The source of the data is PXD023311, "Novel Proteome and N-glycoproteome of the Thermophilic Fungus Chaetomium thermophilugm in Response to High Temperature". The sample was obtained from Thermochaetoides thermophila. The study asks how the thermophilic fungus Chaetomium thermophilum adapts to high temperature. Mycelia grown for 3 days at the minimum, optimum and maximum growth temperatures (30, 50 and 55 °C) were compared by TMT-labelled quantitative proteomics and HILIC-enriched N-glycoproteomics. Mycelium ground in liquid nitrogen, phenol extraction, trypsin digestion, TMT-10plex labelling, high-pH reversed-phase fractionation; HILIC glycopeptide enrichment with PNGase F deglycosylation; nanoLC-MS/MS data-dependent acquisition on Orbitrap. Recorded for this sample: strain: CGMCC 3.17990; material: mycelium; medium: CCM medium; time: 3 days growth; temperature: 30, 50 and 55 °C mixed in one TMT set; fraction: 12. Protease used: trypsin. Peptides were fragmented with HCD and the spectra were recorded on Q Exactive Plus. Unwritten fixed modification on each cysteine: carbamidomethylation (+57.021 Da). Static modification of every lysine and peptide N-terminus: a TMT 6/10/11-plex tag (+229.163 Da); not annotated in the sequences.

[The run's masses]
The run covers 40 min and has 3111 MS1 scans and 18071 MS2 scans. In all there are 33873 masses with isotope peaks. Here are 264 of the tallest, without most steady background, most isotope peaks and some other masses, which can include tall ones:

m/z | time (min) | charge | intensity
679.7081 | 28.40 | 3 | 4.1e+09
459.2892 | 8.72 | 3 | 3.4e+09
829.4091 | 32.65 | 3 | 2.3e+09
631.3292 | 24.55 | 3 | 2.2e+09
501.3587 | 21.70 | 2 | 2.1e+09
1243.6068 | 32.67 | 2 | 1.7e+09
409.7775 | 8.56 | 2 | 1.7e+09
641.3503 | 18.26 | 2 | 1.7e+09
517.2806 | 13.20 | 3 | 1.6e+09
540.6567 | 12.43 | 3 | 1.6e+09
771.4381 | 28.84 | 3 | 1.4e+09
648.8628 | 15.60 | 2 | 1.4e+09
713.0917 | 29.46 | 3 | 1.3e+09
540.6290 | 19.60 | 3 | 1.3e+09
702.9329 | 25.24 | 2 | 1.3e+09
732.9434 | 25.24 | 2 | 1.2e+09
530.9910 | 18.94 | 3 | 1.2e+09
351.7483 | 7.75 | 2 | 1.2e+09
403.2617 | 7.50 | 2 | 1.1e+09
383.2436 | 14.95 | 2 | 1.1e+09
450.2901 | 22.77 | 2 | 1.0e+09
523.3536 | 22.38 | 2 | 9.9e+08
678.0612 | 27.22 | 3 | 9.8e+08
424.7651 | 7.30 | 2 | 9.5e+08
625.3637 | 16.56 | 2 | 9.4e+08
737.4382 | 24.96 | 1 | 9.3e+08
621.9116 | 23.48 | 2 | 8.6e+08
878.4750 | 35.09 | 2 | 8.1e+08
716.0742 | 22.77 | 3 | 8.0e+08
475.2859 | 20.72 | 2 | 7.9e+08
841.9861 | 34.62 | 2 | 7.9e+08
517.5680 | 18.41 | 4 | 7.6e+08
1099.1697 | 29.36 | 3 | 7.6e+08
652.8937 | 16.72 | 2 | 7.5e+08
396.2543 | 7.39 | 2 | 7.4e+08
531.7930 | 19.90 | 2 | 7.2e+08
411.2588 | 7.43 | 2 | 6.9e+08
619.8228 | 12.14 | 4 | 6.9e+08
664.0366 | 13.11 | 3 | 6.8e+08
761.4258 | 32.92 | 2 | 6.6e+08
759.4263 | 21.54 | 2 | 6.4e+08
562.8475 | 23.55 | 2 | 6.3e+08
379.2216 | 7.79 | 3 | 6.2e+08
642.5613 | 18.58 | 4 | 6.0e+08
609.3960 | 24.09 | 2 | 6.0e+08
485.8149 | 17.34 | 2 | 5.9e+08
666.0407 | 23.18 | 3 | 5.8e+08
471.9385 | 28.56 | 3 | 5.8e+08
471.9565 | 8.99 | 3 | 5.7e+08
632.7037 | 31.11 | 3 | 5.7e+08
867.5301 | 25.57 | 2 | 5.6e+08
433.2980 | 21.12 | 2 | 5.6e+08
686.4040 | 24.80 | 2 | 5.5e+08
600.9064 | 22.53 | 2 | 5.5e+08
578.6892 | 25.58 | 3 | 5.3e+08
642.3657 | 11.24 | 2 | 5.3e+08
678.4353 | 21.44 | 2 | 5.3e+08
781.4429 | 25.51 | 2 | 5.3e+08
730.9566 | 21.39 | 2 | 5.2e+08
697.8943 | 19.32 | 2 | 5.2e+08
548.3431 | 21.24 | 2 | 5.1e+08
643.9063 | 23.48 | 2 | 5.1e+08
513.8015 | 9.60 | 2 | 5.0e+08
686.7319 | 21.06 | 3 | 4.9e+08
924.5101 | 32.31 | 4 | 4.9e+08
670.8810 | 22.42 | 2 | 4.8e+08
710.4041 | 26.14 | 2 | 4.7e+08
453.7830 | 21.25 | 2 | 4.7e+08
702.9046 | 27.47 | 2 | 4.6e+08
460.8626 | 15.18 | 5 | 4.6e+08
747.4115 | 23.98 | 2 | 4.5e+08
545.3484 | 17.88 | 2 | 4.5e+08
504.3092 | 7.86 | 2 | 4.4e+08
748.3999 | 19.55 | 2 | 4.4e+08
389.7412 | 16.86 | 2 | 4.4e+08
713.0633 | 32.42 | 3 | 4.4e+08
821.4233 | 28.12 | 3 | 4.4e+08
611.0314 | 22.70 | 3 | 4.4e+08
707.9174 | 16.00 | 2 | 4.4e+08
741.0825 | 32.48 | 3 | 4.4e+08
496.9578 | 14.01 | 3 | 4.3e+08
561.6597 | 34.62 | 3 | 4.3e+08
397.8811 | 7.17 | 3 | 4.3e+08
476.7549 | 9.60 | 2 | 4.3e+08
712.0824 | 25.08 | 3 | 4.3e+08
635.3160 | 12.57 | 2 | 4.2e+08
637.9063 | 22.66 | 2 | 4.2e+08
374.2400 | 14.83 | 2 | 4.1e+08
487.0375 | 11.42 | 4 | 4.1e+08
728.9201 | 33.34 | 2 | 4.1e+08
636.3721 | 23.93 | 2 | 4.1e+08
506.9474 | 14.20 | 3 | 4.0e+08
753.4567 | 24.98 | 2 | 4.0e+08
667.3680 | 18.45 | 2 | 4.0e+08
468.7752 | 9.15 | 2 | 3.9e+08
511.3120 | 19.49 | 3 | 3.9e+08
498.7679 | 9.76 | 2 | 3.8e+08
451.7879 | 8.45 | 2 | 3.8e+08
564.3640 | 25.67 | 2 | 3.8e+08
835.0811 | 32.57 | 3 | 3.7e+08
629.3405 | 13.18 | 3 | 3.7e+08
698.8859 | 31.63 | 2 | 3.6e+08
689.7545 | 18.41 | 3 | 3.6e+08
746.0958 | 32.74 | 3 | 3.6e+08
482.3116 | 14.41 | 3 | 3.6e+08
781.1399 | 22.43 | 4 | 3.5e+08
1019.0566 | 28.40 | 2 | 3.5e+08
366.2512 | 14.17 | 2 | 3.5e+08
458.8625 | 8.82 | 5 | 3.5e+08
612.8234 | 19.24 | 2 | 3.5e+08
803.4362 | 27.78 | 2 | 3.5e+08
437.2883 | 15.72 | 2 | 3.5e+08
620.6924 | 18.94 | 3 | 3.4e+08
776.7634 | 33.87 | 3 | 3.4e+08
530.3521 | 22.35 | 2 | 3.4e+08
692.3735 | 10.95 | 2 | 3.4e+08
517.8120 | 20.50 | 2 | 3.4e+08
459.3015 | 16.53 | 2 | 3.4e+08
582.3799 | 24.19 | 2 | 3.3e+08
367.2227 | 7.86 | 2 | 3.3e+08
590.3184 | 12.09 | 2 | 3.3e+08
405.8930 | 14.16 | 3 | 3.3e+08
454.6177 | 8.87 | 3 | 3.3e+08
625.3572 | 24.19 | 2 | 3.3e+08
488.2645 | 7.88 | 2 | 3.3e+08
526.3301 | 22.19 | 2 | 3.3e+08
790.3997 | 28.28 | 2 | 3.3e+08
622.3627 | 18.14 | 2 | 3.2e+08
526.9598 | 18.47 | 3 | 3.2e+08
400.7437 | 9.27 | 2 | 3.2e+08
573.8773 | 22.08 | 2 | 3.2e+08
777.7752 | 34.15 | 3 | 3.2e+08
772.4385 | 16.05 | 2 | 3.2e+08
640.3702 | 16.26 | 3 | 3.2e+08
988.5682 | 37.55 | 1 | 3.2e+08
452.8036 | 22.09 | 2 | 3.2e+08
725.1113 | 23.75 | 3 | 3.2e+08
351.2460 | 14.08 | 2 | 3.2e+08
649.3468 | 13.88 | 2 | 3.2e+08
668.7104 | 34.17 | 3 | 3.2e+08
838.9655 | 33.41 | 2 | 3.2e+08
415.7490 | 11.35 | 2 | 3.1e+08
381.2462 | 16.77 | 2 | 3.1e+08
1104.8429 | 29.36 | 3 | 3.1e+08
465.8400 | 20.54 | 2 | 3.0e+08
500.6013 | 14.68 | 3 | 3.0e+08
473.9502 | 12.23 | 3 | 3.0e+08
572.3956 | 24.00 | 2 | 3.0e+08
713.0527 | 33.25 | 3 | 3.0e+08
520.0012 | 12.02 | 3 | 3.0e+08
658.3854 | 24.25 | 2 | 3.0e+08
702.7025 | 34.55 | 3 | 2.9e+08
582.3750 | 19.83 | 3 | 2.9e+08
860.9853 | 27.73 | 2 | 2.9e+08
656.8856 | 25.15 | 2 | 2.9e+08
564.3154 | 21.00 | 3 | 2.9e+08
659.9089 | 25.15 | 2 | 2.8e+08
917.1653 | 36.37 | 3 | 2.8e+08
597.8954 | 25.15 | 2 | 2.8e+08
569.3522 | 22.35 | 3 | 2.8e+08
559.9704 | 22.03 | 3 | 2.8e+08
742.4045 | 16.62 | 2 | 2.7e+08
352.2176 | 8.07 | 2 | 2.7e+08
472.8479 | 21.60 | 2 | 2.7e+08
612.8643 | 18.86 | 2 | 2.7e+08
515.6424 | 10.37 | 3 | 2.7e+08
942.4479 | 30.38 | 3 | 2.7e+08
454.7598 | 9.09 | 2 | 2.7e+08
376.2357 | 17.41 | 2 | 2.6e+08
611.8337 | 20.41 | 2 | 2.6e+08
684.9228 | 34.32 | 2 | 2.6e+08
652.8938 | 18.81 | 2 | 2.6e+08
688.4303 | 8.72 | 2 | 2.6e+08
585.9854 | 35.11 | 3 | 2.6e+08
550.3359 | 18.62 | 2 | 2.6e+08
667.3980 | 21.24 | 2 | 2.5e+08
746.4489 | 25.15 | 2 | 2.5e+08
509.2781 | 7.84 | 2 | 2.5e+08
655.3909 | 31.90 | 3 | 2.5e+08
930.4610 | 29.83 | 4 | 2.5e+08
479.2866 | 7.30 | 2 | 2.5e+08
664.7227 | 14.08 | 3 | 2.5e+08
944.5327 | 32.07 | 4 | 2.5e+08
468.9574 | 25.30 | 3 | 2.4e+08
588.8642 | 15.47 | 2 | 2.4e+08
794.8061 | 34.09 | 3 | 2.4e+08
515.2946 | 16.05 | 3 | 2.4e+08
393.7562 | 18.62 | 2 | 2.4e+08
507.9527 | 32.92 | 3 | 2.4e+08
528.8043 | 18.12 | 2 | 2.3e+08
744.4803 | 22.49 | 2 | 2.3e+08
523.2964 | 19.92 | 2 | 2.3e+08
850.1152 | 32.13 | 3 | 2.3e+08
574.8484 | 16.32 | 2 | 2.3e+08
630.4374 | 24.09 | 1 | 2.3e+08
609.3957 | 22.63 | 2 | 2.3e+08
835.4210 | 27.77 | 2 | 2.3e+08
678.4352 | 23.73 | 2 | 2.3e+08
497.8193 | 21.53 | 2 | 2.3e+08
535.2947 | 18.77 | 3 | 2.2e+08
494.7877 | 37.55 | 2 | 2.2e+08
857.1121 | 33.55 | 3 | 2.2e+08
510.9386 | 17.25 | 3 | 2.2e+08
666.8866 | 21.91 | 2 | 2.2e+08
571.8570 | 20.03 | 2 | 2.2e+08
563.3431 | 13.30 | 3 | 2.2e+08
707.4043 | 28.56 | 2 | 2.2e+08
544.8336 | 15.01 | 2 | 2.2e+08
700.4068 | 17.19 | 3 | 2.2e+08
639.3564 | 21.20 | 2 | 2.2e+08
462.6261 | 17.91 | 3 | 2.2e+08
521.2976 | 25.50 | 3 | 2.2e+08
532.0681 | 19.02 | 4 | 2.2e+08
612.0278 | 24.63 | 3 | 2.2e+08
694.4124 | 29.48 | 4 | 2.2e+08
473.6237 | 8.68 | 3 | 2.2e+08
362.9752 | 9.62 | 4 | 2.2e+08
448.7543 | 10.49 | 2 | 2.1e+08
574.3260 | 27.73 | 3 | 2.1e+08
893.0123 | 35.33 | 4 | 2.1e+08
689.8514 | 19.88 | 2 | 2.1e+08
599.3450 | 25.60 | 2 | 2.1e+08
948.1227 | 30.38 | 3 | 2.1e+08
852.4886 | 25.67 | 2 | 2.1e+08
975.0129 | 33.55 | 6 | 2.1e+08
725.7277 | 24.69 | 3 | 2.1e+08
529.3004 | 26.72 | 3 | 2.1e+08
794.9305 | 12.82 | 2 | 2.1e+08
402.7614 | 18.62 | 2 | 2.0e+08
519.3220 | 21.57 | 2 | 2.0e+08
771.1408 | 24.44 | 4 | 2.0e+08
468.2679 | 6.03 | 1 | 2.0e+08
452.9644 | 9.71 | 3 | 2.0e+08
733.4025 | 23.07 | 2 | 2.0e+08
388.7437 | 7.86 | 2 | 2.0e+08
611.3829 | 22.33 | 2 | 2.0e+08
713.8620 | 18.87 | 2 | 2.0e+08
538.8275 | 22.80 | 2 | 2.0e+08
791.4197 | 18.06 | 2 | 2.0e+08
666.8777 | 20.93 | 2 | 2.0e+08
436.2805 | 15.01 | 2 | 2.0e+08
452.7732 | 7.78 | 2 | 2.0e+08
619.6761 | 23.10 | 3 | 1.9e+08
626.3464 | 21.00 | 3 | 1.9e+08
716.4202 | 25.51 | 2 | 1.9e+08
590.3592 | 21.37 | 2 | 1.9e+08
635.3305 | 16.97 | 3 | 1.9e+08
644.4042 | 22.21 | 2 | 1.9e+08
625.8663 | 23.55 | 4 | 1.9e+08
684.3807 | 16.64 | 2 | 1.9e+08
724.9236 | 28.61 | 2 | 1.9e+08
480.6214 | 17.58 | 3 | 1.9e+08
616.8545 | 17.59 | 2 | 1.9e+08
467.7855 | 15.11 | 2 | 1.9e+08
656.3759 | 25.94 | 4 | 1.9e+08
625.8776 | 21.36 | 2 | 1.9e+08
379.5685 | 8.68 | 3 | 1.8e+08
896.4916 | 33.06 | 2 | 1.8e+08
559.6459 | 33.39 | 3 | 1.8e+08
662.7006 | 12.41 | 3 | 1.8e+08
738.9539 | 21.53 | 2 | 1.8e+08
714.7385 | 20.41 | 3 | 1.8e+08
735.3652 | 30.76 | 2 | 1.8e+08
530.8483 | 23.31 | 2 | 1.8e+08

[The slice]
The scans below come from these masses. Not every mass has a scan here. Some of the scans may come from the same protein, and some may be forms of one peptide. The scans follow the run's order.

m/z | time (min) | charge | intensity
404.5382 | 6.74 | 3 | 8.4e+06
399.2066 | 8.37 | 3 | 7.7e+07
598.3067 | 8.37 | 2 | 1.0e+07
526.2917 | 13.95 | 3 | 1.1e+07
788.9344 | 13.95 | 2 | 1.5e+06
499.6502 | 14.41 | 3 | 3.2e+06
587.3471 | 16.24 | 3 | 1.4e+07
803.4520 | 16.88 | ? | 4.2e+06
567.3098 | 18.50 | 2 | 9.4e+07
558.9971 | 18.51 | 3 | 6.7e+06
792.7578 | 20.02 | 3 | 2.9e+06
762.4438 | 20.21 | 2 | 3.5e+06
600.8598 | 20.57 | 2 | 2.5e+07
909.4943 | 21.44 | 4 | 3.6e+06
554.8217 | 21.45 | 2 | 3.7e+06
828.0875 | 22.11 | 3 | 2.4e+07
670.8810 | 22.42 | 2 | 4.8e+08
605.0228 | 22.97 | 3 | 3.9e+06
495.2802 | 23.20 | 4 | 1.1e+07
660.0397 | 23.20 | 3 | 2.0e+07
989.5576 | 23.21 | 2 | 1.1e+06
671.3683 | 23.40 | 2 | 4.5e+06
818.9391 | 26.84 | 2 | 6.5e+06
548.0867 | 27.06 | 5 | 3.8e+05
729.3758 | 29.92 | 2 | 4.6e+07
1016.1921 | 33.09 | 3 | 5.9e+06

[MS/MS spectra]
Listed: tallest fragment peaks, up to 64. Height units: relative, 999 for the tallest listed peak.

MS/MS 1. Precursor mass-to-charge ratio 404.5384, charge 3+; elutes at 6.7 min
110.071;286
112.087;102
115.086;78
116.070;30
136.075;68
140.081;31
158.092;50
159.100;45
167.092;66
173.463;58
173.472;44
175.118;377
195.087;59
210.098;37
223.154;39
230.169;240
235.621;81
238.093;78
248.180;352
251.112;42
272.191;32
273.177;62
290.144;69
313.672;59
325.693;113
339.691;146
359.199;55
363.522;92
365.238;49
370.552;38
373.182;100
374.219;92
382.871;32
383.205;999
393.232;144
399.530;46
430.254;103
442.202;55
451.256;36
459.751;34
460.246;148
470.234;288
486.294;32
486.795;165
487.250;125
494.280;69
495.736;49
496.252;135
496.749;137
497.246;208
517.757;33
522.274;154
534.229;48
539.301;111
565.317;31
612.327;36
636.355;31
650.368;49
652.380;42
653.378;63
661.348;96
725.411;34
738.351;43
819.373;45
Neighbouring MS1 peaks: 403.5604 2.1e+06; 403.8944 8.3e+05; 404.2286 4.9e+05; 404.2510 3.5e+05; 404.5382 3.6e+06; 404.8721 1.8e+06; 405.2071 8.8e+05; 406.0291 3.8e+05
First choice: YERPM[+15.9949]DR (very strong)
Source protein: RRM domain-containing protein (CTHT_0062190, G0SE27, Chaetomium thermophilum)
Labelled peaks: 383.205 = precursor-64^3 | 175.118 = y1 | 470.234 = y4-64 | 230.169 = cleaved tag | 522.274 = b2 | 339.691 = b3^2 | 393.232 = b1 | 112.087 = R-17 immonium | 373.182 = y3-64 | 661.348 = b3-17 | 494.280 = a2 | 290.144 = y2 | 136.075 = Y immonium | 158.092 = y1-17 | 365.238 = a1 | 534.229 = y4 | 819.373 = y6

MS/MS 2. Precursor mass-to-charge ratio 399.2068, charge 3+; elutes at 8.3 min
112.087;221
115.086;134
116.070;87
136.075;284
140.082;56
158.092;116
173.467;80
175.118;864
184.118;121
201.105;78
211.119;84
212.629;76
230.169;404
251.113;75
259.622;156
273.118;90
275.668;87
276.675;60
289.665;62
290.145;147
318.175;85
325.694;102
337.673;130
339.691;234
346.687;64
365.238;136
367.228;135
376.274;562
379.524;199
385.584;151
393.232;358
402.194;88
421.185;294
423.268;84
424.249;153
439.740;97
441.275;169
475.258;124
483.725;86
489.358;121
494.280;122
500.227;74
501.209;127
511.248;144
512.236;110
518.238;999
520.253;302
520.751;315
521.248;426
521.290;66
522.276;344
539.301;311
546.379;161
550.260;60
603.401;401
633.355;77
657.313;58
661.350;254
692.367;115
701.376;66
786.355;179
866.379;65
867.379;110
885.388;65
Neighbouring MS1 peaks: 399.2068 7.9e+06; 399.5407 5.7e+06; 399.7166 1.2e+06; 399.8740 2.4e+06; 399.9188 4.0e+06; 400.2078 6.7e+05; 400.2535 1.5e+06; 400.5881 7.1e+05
Compared with scan 1, this peptide measures about 15.99 Da lighter. Shared peaks include that scan's b1, b2, b3^2, y1 and y2. Shifted by that mass: that scan's y4 to 518.238.
First choice: YERPMDR (very strong)
Source protein: RRM domain-containing protein (CTHT_0062190, G0SE27, Chaetomium thermophilum)
Labelled peaks: 518.238 = y4 | 175.118 = y1 | 230.169 = cleaved tag | 393.232 = b1 | 522.276 = b2 | 421.185 = y3 | 136.075 = Y immonium | 661.350 = b3-17 | 339.691 = b3^2 | 112.087 = R-17 immonium | 786.355 = y6-17 | 259.622 = y4^2 | 290.145 = y2 | 511.248 = b6^2 | 365.238 = a1 | 337.673 = y5^2 | 501.209 = y4-17 | 494.280 = a2 | 158.092 = y1-17 | 273.118 = y2-17 | 402.194 = y6^2 | 500.227 = y4-18 | 657.313 = y5-17

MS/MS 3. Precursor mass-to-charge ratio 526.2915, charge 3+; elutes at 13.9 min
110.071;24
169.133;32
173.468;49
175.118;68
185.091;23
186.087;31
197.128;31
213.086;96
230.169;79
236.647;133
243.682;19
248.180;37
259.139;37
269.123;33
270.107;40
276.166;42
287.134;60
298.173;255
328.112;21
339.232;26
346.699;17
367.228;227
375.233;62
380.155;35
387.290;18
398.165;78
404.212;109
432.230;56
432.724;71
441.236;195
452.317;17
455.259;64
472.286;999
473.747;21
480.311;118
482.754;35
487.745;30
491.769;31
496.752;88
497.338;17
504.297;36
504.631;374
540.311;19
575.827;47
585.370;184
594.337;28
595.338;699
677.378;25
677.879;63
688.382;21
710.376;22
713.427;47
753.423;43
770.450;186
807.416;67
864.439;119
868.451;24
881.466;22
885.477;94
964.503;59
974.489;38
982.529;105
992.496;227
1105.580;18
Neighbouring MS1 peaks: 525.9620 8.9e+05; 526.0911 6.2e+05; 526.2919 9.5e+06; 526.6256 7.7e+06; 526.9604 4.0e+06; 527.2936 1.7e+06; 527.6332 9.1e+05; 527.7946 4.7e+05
First choice: HIDPDGQIPVTR (very strong)
Source protein: Nuclear rim protein 1 (CTHT_0030390, G0S3R9, Chaetomium thermophilum)
Labelled peaks: 472.286 = y4 | 595.338 = b3 | 298.173 = b3^2 | 992.496 = b7 | 367.228 = b1 | 770.450 = y7 | 585.370 = y5 | 236.647 = y4^2 | 864.439 = b6 | 480.311 = b2 | 404.212 = b5^2 | 982.529 = y9 | 213.086 = DP internal | 885.477 = y8 | 496.752 = b7^2 | 230.169 = cleaved tag | 398.165 = PDGQ internal | 432.724 = b6^2 | 175.118 = y1 | 807.416 = b5 | 455.259 = y4-17 | 375.233 = y3 | 964.503 = a7 | 713.427 = y6 | 753.423 = y7-17 | 276.166 = y2 | 270.107 = PDG internal | 974.489 = b7-18 | 259.139 = y2-17 | 169.133 = PV-28 internal | 197.128 = PV internal | 491.769 = y9^2 | 186.087 = GQ internal | 487.745 = b7-18^2 | 339.232 = a1 | 868.451 = y8-17 | 110.071 = H immonium | 185.091 = DP-28 internal | 328.112 = DPD internal | 1105.580 = b8 | 346.699 = b4^2 | 452.317 = a2

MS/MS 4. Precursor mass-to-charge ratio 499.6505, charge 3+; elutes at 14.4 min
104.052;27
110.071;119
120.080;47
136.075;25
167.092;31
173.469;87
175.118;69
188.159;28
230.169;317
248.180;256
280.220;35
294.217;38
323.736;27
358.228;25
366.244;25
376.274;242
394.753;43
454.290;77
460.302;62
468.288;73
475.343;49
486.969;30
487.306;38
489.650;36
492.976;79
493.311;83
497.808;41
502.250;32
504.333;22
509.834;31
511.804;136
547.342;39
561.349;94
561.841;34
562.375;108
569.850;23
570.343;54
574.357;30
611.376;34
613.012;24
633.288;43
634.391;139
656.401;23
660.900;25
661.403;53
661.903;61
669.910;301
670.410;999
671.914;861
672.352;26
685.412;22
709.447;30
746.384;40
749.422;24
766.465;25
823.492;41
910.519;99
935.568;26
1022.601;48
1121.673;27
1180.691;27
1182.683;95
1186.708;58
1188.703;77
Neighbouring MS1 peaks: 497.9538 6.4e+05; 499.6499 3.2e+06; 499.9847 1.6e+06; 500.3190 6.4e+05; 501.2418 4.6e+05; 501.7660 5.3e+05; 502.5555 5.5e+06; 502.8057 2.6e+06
First choice: KSGGFSVK (very strong)
Source protein: tRNA ligase (CTHT_0034810, G0S6G2, Chaetomium thermophilum)
Labelled peaks: 230.169 = cleaved tag | 376.274 = y1 | 511.804 = b6^2 | 562.375 = y3 | 910.519 = y7 | 468.288 = b5^2 | 475.343 = y2 | 1022.601 = b6 | 120.080 = F immonium | 394.753 = b4^2 | 823.492 = y6 | 294.217 = b1^2 | 709.447 = y4 | 1121.673 = b7 | 935.568 = b5 | 366.244 = b3^2 | 766.465 = y5

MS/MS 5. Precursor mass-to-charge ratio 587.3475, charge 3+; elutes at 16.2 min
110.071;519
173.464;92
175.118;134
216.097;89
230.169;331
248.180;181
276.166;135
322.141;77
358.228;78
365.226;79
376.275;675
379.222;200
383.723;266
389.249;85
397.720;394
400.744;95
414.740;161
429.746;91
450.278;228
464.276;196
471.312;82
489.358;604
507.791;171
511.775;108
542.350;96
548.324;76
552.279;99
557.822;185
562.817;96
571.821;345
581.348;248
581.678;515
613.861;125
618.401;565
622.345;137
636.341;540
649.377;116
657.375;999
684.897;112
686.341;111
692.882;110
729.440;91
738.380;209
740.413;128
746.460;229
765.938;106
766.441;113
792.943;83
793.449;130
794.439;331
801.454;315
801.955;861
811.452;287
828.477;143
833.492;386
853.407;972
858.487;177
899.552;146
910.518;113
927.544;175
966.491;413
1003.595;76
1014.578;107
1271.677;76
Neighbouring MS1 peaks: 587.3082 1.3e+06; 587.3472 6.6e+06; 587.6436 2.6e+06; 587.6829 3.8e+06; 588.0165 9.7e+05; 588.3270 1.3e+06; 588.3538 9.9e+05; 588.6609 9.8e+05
First choice: IREEAVSQELK (very strong)
Source protein: DUF1640 domain-containing protein (CTHT_0072940, G0SHP9, Chaetomium thermophilum)
Labelled peaks: 376.275 = y1 | 489.358 = y2 | 618.401 = y3 | 636.341 = b9^2 | 581.678 = precursor-17^3 | 833.492 = y5 | 571.821 = b8^2 | 230.169 = cleaved tag | 811.452 = b5-17 | 581.348 = precursor-18^3 | 746.460 = y4 | 379.222 = b4^2 | 464.276 = b6^2 | 557.822 = y8-18^2 | 927.544 = b6 | 507.791 = b7^2 | 414.740 = b5^2 | 899.552 = a6 | 828.477 = b5 | 622.345 = y9-18^2 | 740.413 = b4-17 | 910.518 = b6-17 | 692.882 = b10^2 | 1014.578 = b7 | 562.817 = b8-18^2 | 729.440 = y4-17 | 216.097 = SQ internal | 1271.677 = b9 | 1003.595 = y7

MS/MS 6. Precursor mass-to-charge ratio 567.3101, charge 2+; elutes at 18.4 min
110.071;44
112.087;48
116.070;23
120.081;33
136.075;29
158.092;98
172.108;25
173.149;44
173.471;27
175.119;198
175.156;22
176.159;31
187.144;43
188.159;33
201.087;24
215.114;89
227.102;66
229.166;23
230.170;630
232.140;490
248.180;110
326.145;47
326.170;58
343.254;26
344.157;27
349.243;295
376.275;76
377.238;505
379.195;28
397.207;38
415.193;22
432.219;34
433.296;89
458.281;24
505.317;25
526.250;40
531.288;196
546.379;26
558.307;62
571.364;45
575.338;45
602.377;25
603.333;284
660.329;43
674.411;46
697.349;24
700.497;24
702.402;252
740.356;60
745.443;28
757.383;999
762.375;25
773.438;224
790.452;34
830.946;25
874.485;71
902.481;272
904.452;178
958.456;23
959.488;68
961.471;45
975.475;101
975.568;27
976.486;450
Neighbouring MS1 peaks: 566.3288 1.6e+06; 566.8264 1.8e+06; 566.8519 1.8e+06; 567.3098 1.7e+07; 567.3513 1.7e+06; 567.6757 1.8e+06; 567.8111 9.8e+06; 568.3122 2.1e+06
First choice: FPEVAEGR (very strong)
Source protein: SMP-30/Gluconolactonase/LRE-like region domain-containing protein (CTHT_0024290, G0S5C2, Chaetomium thermophilum)
Labelled peaks: 757.383 = y7 | 230.170 = cleaved tag | 377.238 = b1 | 232.140 = y2 | 349.243 = a1 | 603.333 = b3 | 902.481 = b6 | 702.402 = b4 | 773.438 = b5 | 175.119 = y1 | 531.288 = y5 | 158.092 = y1-17 | 215.114 = y2-17 | 874.485 = a6 | 227.102 = PE internal | 558.307 = precursor-18^2 | 740.356 = y7-17 | 326.170 = PEV internal | 112.087 = R-17 immonium | 674.411 = a4 | 575.338 = a3 | 660.329 = y6 | 526.250 = PEVAE internal | 397.207 = PEVA internal | 432.219 = y4 | 120.081 = F immonium | 379.195 = y7^2 | 745.443 = a5 | 344.157 = y3-17 | 201.087 = AE internal | 415.193 = y4-17

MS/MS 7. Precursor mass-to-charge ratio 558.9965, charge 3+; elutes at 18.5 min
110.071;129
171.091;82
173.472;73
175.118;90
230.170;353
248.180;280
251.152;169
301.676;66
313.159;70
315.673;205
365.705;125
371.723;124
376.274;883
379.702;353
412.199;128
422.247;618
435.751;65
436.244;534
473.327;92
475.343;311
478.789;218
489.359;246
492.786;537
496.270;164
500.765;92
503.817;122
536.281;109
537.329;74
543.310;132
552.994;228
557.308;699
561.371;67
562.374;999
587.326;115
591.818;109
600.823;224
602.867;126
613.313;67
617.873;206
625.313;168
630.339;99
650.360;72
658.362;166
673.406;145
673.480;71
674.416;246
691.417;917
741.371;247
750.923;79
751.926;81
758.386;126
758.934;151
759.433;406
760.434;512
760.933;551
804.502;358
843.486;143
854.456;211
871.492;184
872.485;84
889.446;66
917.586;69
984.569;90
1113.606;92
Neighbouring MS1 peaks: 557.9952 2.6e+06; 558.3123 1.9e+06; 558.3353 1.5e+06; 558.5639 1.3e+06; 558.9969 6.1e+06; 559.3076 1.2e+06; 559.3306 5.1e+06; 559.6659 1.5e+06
First choice: RDEQLLESVK (very strong)
Source protein: Cleavage and polyadenylation specificity factor subunit 2 (CTHT_0017020, G0S2F2, Chaetomium thermophilum)
Labelled peaks: 562.374 = y3 | 691.417 = y4 | 376.274 = y1 | 557.308 = b7^2 | 492.786 = b6^2 | 436.244 = b5^2 | 804.502 = y5 | 230.170 = cleaved tag | 379.702 = b4^2 | 475.343 = y2 | 741.371 = b4-17 | 552.994 = precursor-18^3 | 600.823 = b8^2 | 854.456 = b5-17 | 315.673 = b3^2 | 251.152 = b2^2 | 673.406 = y4-18 | 591.818 = b8-18^2 | 630.339 = b3 | 1113.606 = b7 | 984.569 = b6 | 650.360 = b9^2 | 917.586 = y6 | 613.313 = b3-17

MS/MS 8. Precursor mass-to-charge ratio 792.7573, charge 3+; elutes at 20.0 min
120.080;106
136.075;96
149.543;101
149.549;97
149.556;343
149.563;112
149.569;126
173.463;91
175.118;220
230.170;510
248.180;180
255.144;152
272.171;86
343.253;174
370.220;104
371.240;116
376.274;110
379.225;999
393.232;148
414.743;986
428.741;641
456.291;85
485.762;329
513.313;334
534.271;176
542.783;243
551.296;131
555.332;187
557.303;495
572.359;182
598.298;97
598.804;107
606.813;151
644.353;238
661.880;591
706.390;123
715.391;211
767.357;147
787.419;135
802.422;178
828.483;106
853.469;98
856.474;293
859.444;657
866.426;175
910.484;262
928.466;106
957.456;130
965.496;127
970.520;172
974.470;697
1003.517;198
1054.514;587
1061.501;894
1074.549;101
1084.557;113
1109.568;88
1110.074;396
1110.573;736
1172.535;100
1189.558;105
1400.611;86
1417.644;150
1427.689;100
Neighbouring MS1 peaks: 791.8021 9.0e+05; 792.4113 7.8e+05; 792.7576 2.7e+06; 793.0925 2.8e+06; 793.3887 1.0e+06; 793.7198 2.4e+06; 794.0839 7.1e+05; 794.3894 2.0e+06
First choice: YMENVVKPGVEDGEVPR (very strong)
Source protein: N-acetyltransferase domain-containing protein (CTHT_0046660, G0S9P8, Chaetomium thermophilum)
Labelled peaks: 661.880 = b7^2 | 1054.514 = y10 | 230.170 = cleaved tag | 557.303 = y5 | 910.484 = b12^2 | 175.118 = y1 | 1003.517 = b14^2 | 866.426 = b5 | 255.144 = y2-17 | 393.232 = b1 | 767.357 = b4 | 957.456 = y9 | 965.496 = b6 | 706.390 = y11^2 | 371.240 = y3 | 853.469 = y14-18^2 | 136.075 = Y immonium | 272.171 = y2

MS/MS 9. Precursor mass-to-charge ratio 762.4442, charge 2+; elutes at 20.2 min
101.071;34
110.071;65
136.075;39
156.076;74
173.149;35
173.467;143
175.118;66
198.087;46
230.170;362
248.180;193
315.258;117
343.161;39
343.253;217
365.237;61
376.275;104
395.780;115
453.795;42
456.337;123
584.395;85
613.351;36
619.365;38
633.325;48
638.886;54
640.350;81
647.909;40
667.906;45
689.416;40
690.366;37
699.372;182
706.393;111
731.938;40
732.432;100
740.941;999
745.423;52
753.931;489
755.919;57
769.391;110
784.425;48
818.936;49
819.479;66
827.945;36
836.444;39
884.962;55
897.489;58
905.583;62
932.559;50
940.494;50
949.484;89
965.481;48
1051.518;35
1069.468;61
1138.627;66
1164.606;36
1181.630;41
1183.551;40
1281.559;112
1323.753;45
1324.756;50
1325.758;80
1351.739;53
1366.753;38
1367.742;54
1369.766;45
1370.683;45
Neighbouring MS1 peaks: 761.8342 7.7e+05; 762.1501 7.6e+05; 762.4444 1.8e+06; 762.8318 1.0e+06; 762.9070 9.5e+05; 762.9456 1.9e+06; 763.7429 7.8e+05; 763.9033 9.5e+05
First choice: none found

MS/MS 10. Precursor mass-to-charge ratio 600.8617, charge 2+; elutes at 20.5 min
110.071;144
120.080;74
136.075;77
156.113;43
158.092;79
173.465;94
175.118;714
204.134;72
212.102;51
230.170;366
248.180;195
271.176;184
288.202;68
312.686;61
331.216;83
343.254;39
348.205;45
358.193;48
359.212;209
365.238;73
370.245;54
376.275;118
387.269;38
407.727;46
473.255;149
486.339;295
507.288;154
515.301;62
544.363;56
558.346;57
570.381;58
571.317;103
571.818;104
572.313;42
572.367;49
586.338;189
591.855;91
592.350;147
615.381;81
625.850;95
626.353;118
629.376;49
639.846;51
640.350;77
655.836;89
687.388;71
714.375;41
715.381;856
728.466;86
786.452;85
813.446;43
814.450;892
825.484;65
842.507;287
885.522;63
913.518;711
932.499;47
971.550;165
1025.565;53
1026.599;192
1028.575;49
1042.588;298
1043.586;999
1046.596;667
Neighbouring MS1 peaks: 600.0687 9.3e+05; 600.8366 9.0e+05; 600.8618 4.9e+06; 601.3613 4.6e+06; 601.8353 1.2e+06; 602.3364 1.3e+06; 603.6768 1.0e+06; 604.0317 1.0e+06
First choice: ENLEVVIR (very strong)
Source protein: tRNA ligase (CTHT_0034810, G0S6G2, Chaetomium thermophilum)
Labelled peaks: 814.450 = b5 | 715.381 = b4 | 175.118 = y1 | 913.518 = b6 | 230.170 = cleaved tag | 486.339 = y4 | 842.507 = y7 | 359.212 = b1 | 1026.599 = b7 | 586.338 = b3 | 271.176 = y2-17 | 473.255 = b2 | 592.350 = precursor-17^2 | 591.855 = precursor-18^2 | 728.466 = y6 | 786.452 = a5 | 331.216 = a1 | 615.381 = y5 | 158.092 = y1-17 | 687.388 = a4 | 288.202 = y2 | 825.484 = y7-17 | 885.522 = a6 | 558.346 = a3 | 370.245 = y3-17 | 387.269 = y3

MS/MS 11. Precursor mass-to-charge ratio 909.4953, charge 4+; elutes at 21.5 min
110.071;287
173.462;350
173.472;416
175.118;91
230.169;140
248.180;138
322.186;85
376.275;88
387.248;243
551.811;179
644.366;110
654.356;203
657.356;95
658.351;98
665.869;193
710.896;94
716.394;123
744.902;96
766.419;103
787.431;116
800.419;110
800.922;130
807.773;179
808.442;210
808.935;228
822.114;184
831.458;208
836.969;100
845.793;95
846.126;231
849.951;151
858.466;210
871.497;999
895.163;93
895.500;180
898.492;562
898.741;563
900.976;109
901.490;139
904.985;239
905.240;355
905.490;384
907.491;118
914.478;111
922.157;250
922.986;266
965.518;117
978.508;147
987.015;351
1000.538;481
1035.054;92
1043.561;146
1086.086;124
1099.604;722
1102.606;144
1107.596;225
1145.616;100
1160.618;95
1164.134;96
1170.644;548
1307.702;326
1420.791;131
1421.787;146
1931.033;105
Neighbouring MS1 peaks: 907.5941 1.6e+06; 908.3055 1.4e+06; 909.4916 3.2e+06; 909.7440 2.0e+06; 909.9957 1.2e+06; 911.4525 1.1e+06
First choice: none found

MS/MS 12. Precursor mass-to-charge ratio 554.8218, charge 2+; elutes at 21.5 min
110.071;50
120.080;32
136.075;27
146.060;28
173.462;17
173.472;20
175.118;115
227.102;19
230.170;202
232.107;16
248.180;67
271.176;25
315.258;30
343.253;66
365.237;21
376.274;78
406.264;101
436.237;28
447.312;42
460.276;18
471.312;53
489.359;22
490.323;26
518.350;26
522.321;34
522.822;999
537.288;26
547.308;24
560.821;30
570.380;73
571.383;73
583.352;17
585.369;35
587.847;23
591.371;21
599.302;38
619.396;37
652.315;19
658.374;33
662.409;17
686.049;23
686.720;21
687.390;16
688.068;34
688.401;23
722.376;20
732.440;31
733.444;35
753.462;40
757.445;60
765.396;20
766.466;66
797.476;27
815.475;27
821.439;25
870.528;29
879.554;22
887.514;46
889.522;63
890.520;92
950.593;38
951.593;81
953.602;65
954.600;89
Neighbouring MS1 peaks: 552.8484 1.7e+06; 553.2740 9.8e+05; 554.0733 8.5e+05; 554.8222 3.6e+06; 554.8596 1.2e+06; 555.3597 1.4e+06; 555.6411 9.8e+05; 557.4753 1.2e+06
First choice: M[+15.9949]FPTVLR (strong)
Source protein: Cleavage and polyadenylation specificity factor subunit 2 (CTHT_0017020, G0S2F2, Chaetomium thermophilum)
Labelled peaks: 522.822 = precursor-64^2 | 230.170 = cleaved tag | 175.118 = y1 | 757.445 = b5-64 | 585.369 = y5 | 658.374 = b4-64 | 120.080 = F immonium | 732.440 = y6 | 870.528 = b6-64 | 271.176 = y2-17 | 821.439 = b5 | 722.376 = b4 | 460.276 = b2-64

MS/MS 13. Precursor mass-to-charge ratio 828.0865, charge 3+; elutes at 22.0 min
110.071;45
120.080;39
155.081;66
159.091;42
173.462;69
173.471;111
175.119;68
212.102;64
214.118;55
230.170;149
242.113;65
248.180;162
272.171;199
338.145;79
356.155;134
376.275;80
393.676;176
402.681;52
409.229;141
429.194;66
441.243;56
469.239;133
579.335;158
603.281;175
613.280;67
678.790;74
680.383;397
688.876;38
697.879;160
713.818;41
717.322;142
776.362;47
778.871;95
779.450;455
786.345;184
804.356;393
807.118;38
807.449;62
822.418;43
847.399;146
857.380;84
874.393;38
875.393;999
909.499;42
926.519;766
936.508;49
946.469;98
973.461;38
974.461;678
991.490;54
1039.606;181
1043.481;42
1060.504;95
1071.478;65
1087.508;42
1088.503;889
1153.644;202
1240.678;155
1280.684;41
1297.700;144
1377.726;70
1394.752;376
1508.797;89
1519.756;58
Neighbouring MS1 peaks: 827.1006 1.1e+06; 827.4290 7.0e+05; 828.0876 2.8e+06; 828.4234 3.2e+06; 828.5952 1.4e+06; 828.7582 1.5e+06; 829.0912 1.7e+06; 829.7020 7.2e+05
First choice: EEDNSAVNPGSNLFVTGIHPR (very strong)
Source protein: RRM domain-containing protein (CTHT_0062190, G0SE27, Chaetomium thermophilum)
Labelled peaks: 875.393 = b6 | 1088.503 = b8 | 926.519 = y8 | 974.461 = b7 | 779.450 = y7 | 680.383 = y6 | 804.356 = b5 | 1394.752 = y13 | 1153.644 = y10 | 272.171 = y2 | 786.345 = b5-18 | 1039.606 = y9 | 603.281 = b3 | 697.879 = y13^2 | 579.335 = y5 | 1240.678 = y11 | 230.170 = cleaved tag | 847.399 = a6 | 1297.700 = y12 | 717.322 = b4 | 409.229 = y3 | 356.155 = NPGS internal | 469.239 = PGSNL internal | 946.469 = a7 | 1060.504 = a8 | 1508.797 = y14 | 857.380 = b6-18 | 1377.726 = y13-17 | 175.119 = y1 | 155.081 = PG internal | 242.113 = PGS internal | 1071.478 = b8-17 | 212.102 = NP internal | 214.118 = VN internal | 776.362 = a5 | 110.071 = H immonium | 822.418 = precursor-17^3 | 909.499 = y8-17 | 120.080 = F immonium | 688.876 = y13-18^2

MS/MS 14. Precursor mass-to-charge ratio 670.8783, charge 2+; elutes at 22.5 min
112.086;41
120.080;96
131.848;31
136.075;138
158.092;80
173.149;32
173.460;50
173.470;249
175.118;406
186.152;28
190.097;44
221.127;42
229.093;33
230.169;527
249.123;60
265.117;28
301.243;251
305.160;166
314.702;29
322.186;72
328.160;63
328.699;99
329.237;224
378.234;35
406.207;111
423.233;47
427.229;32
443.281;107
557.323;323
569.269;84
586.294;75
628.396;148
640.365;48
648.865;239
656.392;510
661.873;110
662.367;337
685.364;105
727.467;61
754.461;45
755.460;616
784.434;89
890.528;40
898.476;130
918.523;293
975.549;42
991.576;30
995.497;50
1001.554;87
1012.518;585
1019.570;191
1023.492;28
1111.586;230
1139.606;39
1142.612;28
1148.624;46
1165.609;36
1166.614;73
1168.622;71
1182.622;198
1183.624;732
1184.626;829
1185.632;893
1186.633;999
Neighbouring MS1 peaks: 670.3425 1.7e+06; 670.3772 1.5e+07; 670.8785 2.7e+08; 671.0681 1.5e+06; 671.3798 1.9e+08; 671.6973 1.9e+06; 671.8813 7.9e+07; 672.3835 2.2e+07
First choice: VNNVVYTFR (very strong)
Source protein: Translationally-controlled tumor protein homolog (CTHT_0070020, G0SHH3, Chaetomium thermophilum)
Labelled peaks: 755.460 = b5 | 1012.518 = y8 | 230.169 = cleaved tag | 656.392 = b4 | 175.118 = y1 | 662.367 = precursor-17^2 | 557.323 = b3 | 918.523 = b6 | 301.243 = a1 | 329.237 = b1 | 1019.570 = b7 | 305.160 = y2-17 | 628.396 = a4 | 136.075 = Y immonium | 898.476 = y7 | 406.207 = y3-17 | 661.873 = precursor-18^2 | 443.281 = b2 | 685.364 = y5 | 120.080 = F immonium | 784.434 = y6 | 1001.554 = b7-18 | 569.269 = y4-17 | 158.092 = y1-17 | 586.294 = y4 | 322.186 = y2 | 328.160 = NNV internal | 727.467 = a5 | 249.123 = TF internal | 995.497 = y8-17 | 423.233 = y3 | 1148.624 = b8-18 | 221.127 = TF-28 internal | 112.086 = R-17 immonium | 890.528 = a6 | 229.093 = NN internal | 427.229 = NNVV internal | 991.576 = a7 | 265.117 = YT internal

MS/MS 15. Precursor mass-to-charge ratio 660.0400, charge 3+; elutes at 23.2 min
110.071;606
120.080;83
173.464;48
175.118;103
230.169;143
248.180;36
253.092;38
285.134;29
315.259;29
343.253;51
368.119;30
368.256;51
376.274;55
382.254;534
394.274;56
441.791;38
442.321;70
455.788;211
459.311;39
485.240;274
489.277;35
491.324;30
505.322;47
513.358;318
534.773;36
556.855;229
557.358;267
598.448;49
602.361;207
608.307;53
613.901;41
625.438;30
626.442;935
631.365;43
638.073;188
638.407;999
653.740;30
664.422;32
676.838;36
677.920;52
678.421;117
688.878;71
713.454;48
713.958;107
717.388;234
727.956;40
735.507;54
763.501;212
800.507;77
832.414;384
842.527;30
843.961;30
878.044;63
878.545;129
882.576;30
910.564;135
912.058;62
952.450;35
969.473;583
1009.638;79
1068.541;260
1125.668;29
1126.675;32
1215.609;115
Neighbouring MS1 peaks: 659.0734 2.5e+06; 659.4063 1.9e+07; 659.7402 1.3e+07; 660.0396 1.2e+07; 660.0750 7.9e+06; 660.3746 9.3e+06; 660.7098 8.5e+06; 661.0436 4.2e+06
First choice: LVALHFVHDDINTVR (very strong)
Source protein: tRNA ligase (CTHT_0034810, G0S6G2, Chaetomium thermophilum)
Labelled peaks: 626.442 = b4 | 110.071 = H immonium | 969.473 = y8 | 382.254 = b5^2 | 832.414 = y7 | 513.358 = b3 | 485.240 = y8^2 | 1068.541 = y9 | 717.388 = y6 | 763.501 = b5 | 455.788 = b6^2 | 602.361 = y5 | 230.169 = cleaved tag | 910.564 = b6 | 1215.609 = y10 | 175.118 = y1 | 120.080 = F immonium | 1009.638 = b7 | 688.878 = b10^2 | 442.321 = b2 | 735.507 = a5 | 608.307 = y10^2 | 343.253 = b1 | 598.448 = a4 | 505.322 = b7^2 | 631.365 = b9^2 | 253.092 = HD internal | 676.838 = y11^2 | 534.773 = y9^2 | 489.277 = y4 | 952.450 = y8-17 | 843.961 = b13-18^2 | 368.119 = HDD internal | 882.576 = a6 | 315.259 = a1 | 285.134 = HF internal

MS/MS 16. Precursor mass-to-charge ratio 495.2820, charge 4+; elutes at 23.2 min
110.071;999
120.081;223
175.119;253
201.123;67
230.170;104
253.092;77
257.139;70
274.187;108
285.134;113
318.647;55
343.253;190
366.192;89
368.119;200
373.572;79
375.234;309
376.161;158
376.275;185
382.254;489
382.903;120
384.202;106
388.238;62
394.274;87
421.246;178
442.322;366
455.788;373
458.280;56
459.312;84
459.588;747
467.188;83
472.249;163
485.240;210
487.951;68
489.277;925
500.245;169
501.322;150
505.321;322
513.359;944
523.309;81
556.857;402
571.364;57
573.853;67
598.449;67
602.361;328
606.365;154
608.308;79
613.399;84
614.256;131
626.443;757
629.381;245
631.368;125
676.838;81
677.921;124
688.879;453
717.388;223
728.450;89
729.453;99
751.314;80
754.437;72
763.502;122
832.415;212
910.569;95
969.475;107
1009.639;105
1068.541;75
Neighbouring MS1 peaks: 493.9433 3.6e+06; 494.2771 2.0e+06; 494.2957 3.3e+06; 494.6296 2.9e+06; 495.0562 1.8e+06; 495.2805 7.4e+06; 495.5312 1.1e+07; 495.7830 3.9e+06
The same neutral mass as scan 15, in a different charge state and at about the same time. Recurring here: scan 15's y5, y6, y7, y8, y8^2, y9, y10^2 and y11^2.
First choice: LVALHFVHDDINTVR (very strong)
Source protein: tRNA ligase (CTHT_0034810, G0S6G2, Chaetomium thermophilum)
Labelled peaks: 110.071 = H immonium | 513.359 = b3 | 489.277 = y4 | 626.443 = b4 | 459.588 = b10^3 | 382.254 = b5^2 | 688.879 = b10^2 | 455.788 = b6^2 | 442.322 = b2 | 602.361 = y5 | 505.321 = b7^2 | 375.234 = y3 | 175.119 = y1 | 120.081 = F immonium | 717.388 = y6 | 832.415 = y7 | 485.240 = y8^2 | 368.119 = HDD internal | 343.253 = b1 | 421.246 = b9^3 | 472.249 = y4-17 | 631.368 = b9^2 | 763.502 = b5 | 382.903 = b8^3 | 285.134 = HF internal | 274.187 = y2 | 969.475 = y8 | 384.202 = HFV internal | 1009.639 = b7 | 230.170 = cleaved tag | 910.569 = b6 | 467.188 = VHDD internal | 676.838 = y11^2 | 608.308 = y10^2 | 253.092 = HD internal | 1068.541 = y9 | 257.139 = HF-28 internal | 598.449 = a4 | 201.123 = TV internal | 573.853 = b8^2
Another precursor seems to contribute: TGIQVFTEK (3+), giving 376.275 = y1 | 388.238 = b2 | 501.322 = b3 | 606.365 = y3 | 629.381 = b4 | 728.450 = b5

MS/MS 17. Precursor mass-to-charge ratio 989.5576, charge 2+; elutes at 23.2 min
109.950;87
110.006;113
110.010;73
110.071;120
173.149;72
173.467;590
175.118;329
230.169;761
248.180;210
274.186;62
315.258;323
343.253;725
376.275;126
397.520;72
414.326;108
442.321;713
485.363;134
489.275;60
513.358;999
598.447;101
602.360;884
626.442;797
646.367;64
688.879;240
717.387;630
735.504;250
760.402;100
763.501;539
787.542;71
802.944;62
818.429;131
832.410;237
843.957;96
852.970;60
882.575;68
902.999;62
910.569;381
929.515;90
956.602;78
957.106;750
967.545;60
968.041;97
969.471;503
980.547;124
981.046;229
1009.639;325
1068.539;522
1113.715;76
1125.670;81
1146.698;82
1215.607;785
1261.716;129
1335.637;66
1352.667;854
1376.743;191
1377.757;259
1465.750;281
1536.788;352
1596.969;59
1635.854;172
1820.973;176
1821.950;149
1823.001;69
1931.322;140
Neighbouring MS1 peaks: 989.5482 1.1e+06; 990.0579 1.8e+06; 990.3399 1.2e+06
Same neutral mass as scan 16, at another charge and at about the same time. The peaks in common include scan 16's y1, y2, y4, y5, y6, y7, y8 and y9.
First choice: LVALHFVHDDINTVR (very strong)
Source protein: tRNA ligase (CTHT_0034810, G0S6G2, Chaetomium thermophilum)
Labelled peaks: 513.358 = b3 | 602.360 = y5 | 1352.667 = y11 | 626.442 = b4 | 1215.607 = y10 | 230.169 = cleaved tag | 343.253 = b1 | 442.321 = b2 | 717.387 = y6 | 763.501 = b5 | 1068.539 = y9 | 969.471 = y8 | 910.569 = b6 | 1536.788 = y13 | 175.118 = y1 | 1009.639 = b7 | 315.258 = a1 | 1465.750 = y12 | 1377.757 = b10 isotope | 735.504 = a5 | 688.879 = b10^2 | 832.410 = y7 | 981.046 = precursor-17^2 | 1376.743 = b10 | 1635.854 = y14 | 485.363 = a3 | 818.429 = y14^2 | 1261.716 = b9 | 980.547 = precursor-18^2 | 110.071 = H immonium | 414.326 = a2 | 598.447 = a4 | 843.957 = b13-18^2 | 1146.698 = b8 | 882.575 = a6 | 1335.637 = y11-17 | 274.186 = y2 | 852.970 = b13^2 | 489.275 = y4

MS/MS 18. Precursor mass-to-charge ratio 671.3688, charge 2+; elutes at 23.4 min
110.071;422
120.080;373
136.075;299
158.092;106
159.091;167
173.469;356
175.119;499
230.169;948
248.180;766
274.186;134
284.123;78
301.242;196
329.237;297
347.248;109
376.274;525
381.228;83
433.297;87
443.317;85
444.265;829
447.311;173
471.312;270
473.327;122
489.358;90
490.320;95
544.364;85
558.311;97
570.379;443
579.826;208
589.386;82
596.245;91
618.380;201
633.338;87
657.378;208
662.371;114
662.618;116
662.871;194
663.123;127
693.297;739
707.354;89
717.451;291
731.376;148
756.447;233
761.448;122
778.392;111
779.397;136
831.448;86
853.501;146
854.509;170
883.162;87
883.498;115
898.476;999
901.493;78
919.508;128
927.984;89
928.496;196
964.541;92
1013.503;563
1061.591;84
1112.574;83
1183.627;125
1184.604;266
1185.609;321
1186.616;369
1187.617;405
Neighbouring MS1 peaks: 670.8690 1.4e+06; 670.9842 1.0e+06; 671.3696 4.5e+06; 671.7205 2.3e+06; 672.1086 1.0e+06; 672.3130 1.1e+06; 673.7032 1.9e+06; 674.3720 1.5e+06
Compared with scan 14, this peptide measures about 0.98 Da heavier. The peaks in common include that scan's b1, y1 and y7. Moved by the same mass: that scan's b2 to 444.265, b3 to 558.311, b4 to 657.378, b5 to 756.447, b6 to 919.508.
First choice: VN[+0.9840]NVVYTFR (very strong)
Source protein: Translationally-controlled tumor protein homolog (CTHT_0070020, G0SHH3, Chaetomium thermophilum)
Labelled peaks: 898.476 = y7 | 230.169 = cleaved tag | 444.265 = b2 | 1013.503 = y8 | 175.119 = y1 | 120.080 = F immonium | 136.075 = Y immonium | 329.237 = b1 | 756.447 = b5 | 657.378 = b4 | 301.242 = a1 | 919.508 = b6 | 662.371 = precursor-18^2 | 158.092 = y1-17 | 558.311 = b3 | 901.493 = b6-18

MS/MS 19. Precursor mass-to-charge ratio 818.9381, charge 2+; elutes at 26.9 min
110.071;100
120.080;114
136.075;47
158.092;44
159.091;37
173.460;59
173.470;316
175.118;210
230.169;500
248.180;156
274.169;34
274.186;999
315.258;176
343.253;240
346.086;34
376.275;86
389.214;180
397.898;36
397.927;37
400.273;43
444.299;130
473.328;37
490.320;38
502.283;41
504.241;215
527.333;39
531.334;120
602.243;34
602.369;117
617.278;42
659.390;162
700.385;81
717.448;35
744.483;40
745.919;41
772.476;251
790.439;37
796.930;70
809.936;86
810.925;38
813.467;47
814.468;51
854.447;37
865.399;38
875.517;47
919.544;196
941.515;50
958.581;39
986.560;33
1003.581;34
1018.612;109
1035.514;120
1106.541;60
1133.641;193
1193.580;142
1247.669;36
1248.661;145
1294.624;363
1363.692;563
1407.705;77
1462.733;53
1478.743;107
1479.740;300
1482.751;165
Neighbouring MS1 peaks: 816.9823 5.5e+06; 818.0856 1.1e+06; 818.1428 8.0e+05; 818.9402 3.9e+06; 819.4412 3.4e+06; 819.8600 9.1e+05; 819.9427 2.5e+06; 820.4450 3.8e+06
First choice: ITSAGLFVDDDVR (very strong)
Source protein: Uncharacterized protein (CTHT_0022180, G0S413, Chaetomium thermophilum)
Labelled peaks: 274.186 = y2 | 1363.692 = b11 | 230.169 = cleaved tag | 1294.624 = y12 | 772.476 = b6 | 343.253 = b1 | 504.241 = y4 | 175.118 = y1 | 919.544 = b7 | 1133.641 = b9 | 389.214 = y3 | 315.258 = a1 | 659.390 = b5 | 1248.661 = b10 | 1193.580 = y11 | 444.299 = b2 | 1035.514 = y9 | 531.334 = b3 | 602.369 = b4 | 120.080 = F immonium | 1018.612 = b8 | 809.936 = precursor-18^2 | 1106.541 = y10 | 158.092 = y1-17 | 744.483 = a6 | 865.399 = y7 | 346.086 = DDD internal | 602.243 = y5-17

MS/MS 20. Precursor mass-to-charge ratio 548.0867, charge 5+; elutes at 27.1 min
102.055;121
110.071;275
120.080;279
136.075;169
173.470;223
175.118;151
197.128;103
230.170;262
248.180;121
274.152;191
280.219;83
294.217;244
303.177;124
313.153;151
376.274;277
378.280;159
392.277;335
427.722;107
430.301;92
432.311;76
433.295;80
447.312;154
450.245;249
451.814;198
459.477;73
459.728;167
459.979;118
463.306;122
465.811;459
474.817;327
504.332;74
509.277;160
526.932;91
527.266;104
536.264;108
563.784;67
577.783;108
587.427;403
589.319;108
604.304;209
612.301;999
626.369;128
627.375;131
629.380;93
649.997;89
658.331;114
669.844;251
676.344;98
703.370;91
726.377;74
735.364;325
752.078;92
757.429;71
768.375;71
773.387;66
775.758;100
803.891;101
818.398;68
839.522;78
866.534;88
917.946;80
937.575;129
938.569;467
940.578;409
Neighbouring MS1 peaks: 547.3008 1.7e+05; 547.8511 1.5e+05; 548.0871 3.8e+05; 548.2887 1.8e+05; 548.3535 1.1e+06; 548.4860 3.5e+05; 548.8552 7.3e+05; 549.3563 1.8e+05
First choice: EMVHQYHAIMHIDLLEPFQR (strong)
Source protein: N-acetyltransferase domain-containing protein (CTHT_0046660, G0S9P8, Chaetomium thermophilum)
Labelled peaks: 612.301 = b13^3 | 735.364 = b10^2 | 120.080 = F immonium | 110.071 = H immonium | 230.170 = cleaved tag | 669.844 = b9^2 | 450.245 = y3 | 274.152 = y4^2 | 136.075 = Y immonium | 175.118 = y1 | 303.177 = y2 | 102.055 = E immonium | 658.331 = y5-18 | 589.319 = b3 | 577.783 = b7^2 | 536.264 = b11^3 | 427.722 = b5^2 | 803.891 = b11^2 | 676.344 = y5 | 649.997 = b14^3 | 917.946 = b13^2 | 726.377 = b4

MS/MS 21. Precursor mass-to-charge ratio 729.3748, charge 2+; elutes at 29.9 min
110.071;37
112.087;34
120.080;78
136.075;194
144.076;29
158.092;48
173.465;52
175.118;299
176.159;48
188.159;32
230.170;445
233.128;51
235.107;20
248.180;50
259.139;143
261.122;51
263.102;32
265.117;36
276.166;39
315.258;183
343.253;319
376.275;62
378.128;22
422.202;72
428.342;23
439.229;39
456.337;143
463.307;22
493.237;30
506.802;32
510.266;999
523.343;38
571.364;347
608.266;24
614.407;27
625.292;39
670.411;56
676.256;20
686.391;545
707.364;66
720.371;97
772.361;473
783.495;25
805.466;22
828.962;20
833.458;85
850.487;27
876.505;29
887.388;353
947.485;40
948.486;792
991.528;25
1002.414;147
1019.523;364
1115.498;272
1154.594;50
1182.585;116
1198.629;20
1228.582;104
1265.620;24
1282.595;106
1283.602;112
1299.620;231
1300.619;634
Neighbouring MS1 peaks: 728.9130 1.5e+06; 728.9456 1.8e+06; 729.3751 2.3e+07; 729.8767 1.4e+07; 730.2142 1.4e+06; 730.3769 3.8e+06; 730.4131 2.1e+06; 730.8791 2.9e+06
First choice: LLDDFDAYTR (very strong)
Source protein: Putative heat shock protein (CTHT_0021290, G0S8C8, Chaetomium thermophilum)
Labelled peaks: 510.266 = y4 | 948.486 = b6 | 686.391 = b4 | 772.361 = y6 | 230.170 = cleaved tag | 1019.523 = b7 | 887.388 = y7 | 571.364 = b3 | 343.253 = b1 | 175.118 = y1 | 1115.498 = y9 | 136.075 = Y immonium | 315.258 = a1 | 1002.414 = y8 | 456.337 = b2 | 259.139 = y2-17 | 1182.585 = b8 | 720.371 = precursor-18^2 | 833.458 = b5 | 120.080 = F immonium | 422.202 = y3-17 | 1154.594 = a8 | 158.092 = y1-17 | 439.229 = y3 | 276.166 = y2 | 625.292 = y5 | 265.117 = YT internal | 112.087 = R-17 immonium | 263.102 = DF internal | 493.237 = y4-17 | 991.528 = a7 | 1265.620 = b9-18 | 608.266 = y5-17 | 428.342 = a2 | 378.128 = DDF internal | 805.466 = a5 | 235.107 = AY internal

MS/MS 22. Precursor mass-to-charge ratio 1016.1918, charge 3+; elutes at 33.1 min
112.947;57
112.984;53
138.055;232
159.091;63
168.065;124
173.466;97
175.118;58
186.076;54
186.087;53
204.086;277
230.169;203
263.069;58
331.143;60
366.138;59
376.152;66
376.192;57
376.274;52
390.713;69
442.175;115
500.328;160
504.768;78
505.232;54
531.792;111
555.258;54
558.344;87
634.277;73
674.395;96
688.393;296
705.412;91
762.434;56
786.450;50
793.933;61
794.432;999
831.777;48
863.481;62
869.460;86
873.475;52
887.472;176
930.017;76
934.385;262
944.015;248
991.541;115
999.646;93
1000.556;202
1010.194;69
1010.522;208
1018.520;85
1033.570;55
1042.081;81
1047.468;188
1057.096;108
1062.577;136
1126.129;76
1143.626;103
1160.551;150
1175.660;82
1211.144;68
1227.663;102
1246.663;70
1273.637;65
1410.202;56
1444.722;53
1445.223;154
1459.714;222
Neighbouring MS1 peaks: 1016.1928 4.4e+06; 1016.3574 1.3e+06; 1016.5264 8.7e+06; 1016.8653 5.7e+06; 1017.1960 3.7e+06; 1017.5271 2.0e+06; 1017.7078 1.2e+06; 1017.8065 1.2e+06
First choice: CLGQ[-17.0265]LAYKPDWLLLGNEEENSR (moderate)
Source protein: N-acetyltransferase domain-containing protein (CTHT_0046660, G0S9P8, Chaetomium thermophilum), if the peptide is right
Labelled peaks: 794.432 = b10^2 | 688.393 = b8^2 | 934.385 = y8 | 944.015 = b12^2 | 1459.714 = y12 | 1010.522 = precursor-17^3 | 230.169 = cleaved tag | 1000.556 = b13^2 | 1047.468 = y9 | 887.472 = b11^2 | 1160.551 = y10 | 991.541 = b13-18^2 | 1057.096 = b14^2 | 1018.520 = b7 | 634.277 = y5 | 1010.194 = precursor-18^3 | 1273.637 = y11 | 159.091 = W immonium | 175.118 = y1 | 376.192 = y3 | 505.232 = y4

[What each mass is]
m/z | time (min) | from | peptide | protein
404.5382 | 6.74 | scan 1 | YERPM[+15.9949]DR | RRM domain-containing protein (G0SE27)
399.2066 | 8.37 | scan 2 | YERPMDR | RRM domain-containing protein (G0SE27)
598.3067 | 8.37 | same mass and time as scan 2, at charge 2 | YERPMDR | RRM domain-containing protein (G0SE27)
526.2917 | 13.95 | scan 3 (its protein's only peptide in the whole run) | HIDPDGQIPVTR | Nuclear rim protein 1 (G0S3R9) (rests on one peptide)
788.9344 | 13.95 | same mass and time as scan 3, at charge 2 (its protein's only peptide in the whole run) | HIDPDGQIPVTR | Nuclear rim protein 1 (G0S3R9) (rests on one peptide)
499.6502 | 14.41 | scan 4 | KSGGFSVK | tRNA ligase (G0S6G2)
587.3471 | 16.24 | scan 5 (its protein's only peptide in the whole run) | IREEAVSQELK | DUF1640 domain-containing protein (G0SHP9) (rests on one peptide)
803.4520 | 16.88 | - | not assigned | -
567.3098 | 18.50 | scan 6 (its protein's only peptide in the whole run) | FPEVAEGR | SMP-30/Gluconolactonase/LRE-like region domain-containing protein (G0S5C2) (rests on one peptide)
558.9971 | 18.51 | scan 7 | RDEQLLESVK | Cleavage and polyadenylation specificity factor subunit 2 (G0S2F2)
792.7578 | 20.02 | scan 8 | YMENVVKPGVEDGEVPR | N-acetyltransferase domain-containing protein (G0S9P8)
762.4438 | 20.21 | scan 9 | not assigned | -
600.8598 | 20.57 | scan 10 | ENLEVVIR | tRNA ligase (G0S6G2)
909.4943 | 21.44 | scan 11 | not assigned | -
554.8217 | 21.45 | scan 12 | M[+15.9949]FPTVLR | Cleavage and polyadenylation specificity factor subunit 2 (G0S2F2)
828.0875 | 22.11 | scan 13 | EEDNSAVNPGSNLFVTGIHPR | RRM domain-containing protein (G0SE27)
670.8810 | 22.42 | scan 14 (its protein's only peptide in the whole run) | VNNVVYTFR | Translationally-controlled tumor protein homolog (G0SHH3) (rests on one peptide)
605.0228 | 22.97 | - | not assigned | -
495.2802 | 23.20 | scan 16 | LVALHFVHDDINTVR | tRNA ligase (G0S6G2)
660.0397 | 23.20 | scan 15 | LVALHFVHDDINTVR | tRNA ligase (G0S6G2)
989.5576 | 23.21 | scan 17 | LVALHFVHDDINTVR | tRNA ligase (G0S6G2)
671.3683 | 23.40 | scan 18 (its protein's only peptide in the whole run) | VN[+0.9840]NVVYTFR | Translationally-controlled tumor protein homolog (G0SHH3) (rests on one peptide)
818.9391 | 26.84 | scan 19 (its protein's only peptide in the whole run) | ITSAGLFVDDDVR | Uncharacterized protein (G0S413) (rests on one peptide)
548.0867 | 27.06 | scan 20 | EMVHQYHAIMHIDLLEPFQR | N-acetyltransferase domain-containing protein (G0S9P8)
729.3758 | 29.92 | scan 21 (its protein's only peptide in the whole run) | LLDDFDAYTR | Putative heat shock protein (G0S8C8) (rests on one peptide)
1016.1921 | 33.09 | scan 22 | CLGQ[-17.0265]LAYKPDWLLLGNEEENSR (uncertain) | N-acetyltransferase domain-containing protein (G0S9P8), if the peptide is right

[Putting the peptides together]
- Scans 1, 2 and 13: 2 peptides of RRM domain-containing protein (CTHT_0062190, G0SE27, Chaetomium thermophilum). These scans cover residues 62-82 and 278-284 of its 344 residues.
- Scans 4, 10, 15, 16 and 17: 3 peptides of tRNA ligase (CTHT_0034810, G0S6G2, Chaetomium thermophilum). These scans cover residues 57-64, 502-516 and 580-587 of its 846 residues.
- Scans 7 and 12: 2 peptides of Cleavage and polyadenylation specificity factor subunit 2 (CTHT_0017020, G0S2F2, Chaetomium thermophilum). These scans cover residues 261-270 and 603-609 of its 998 residues.
- Scans 8 and 20: 2 peptides of N-acetyltransferase domain-containing protein (CTHT_0046660, G0S9P8, Chaetomium thermophilum). These scans cover residues 83-99 and 163-182 of its 244 residues. Scan 22 may belong here too.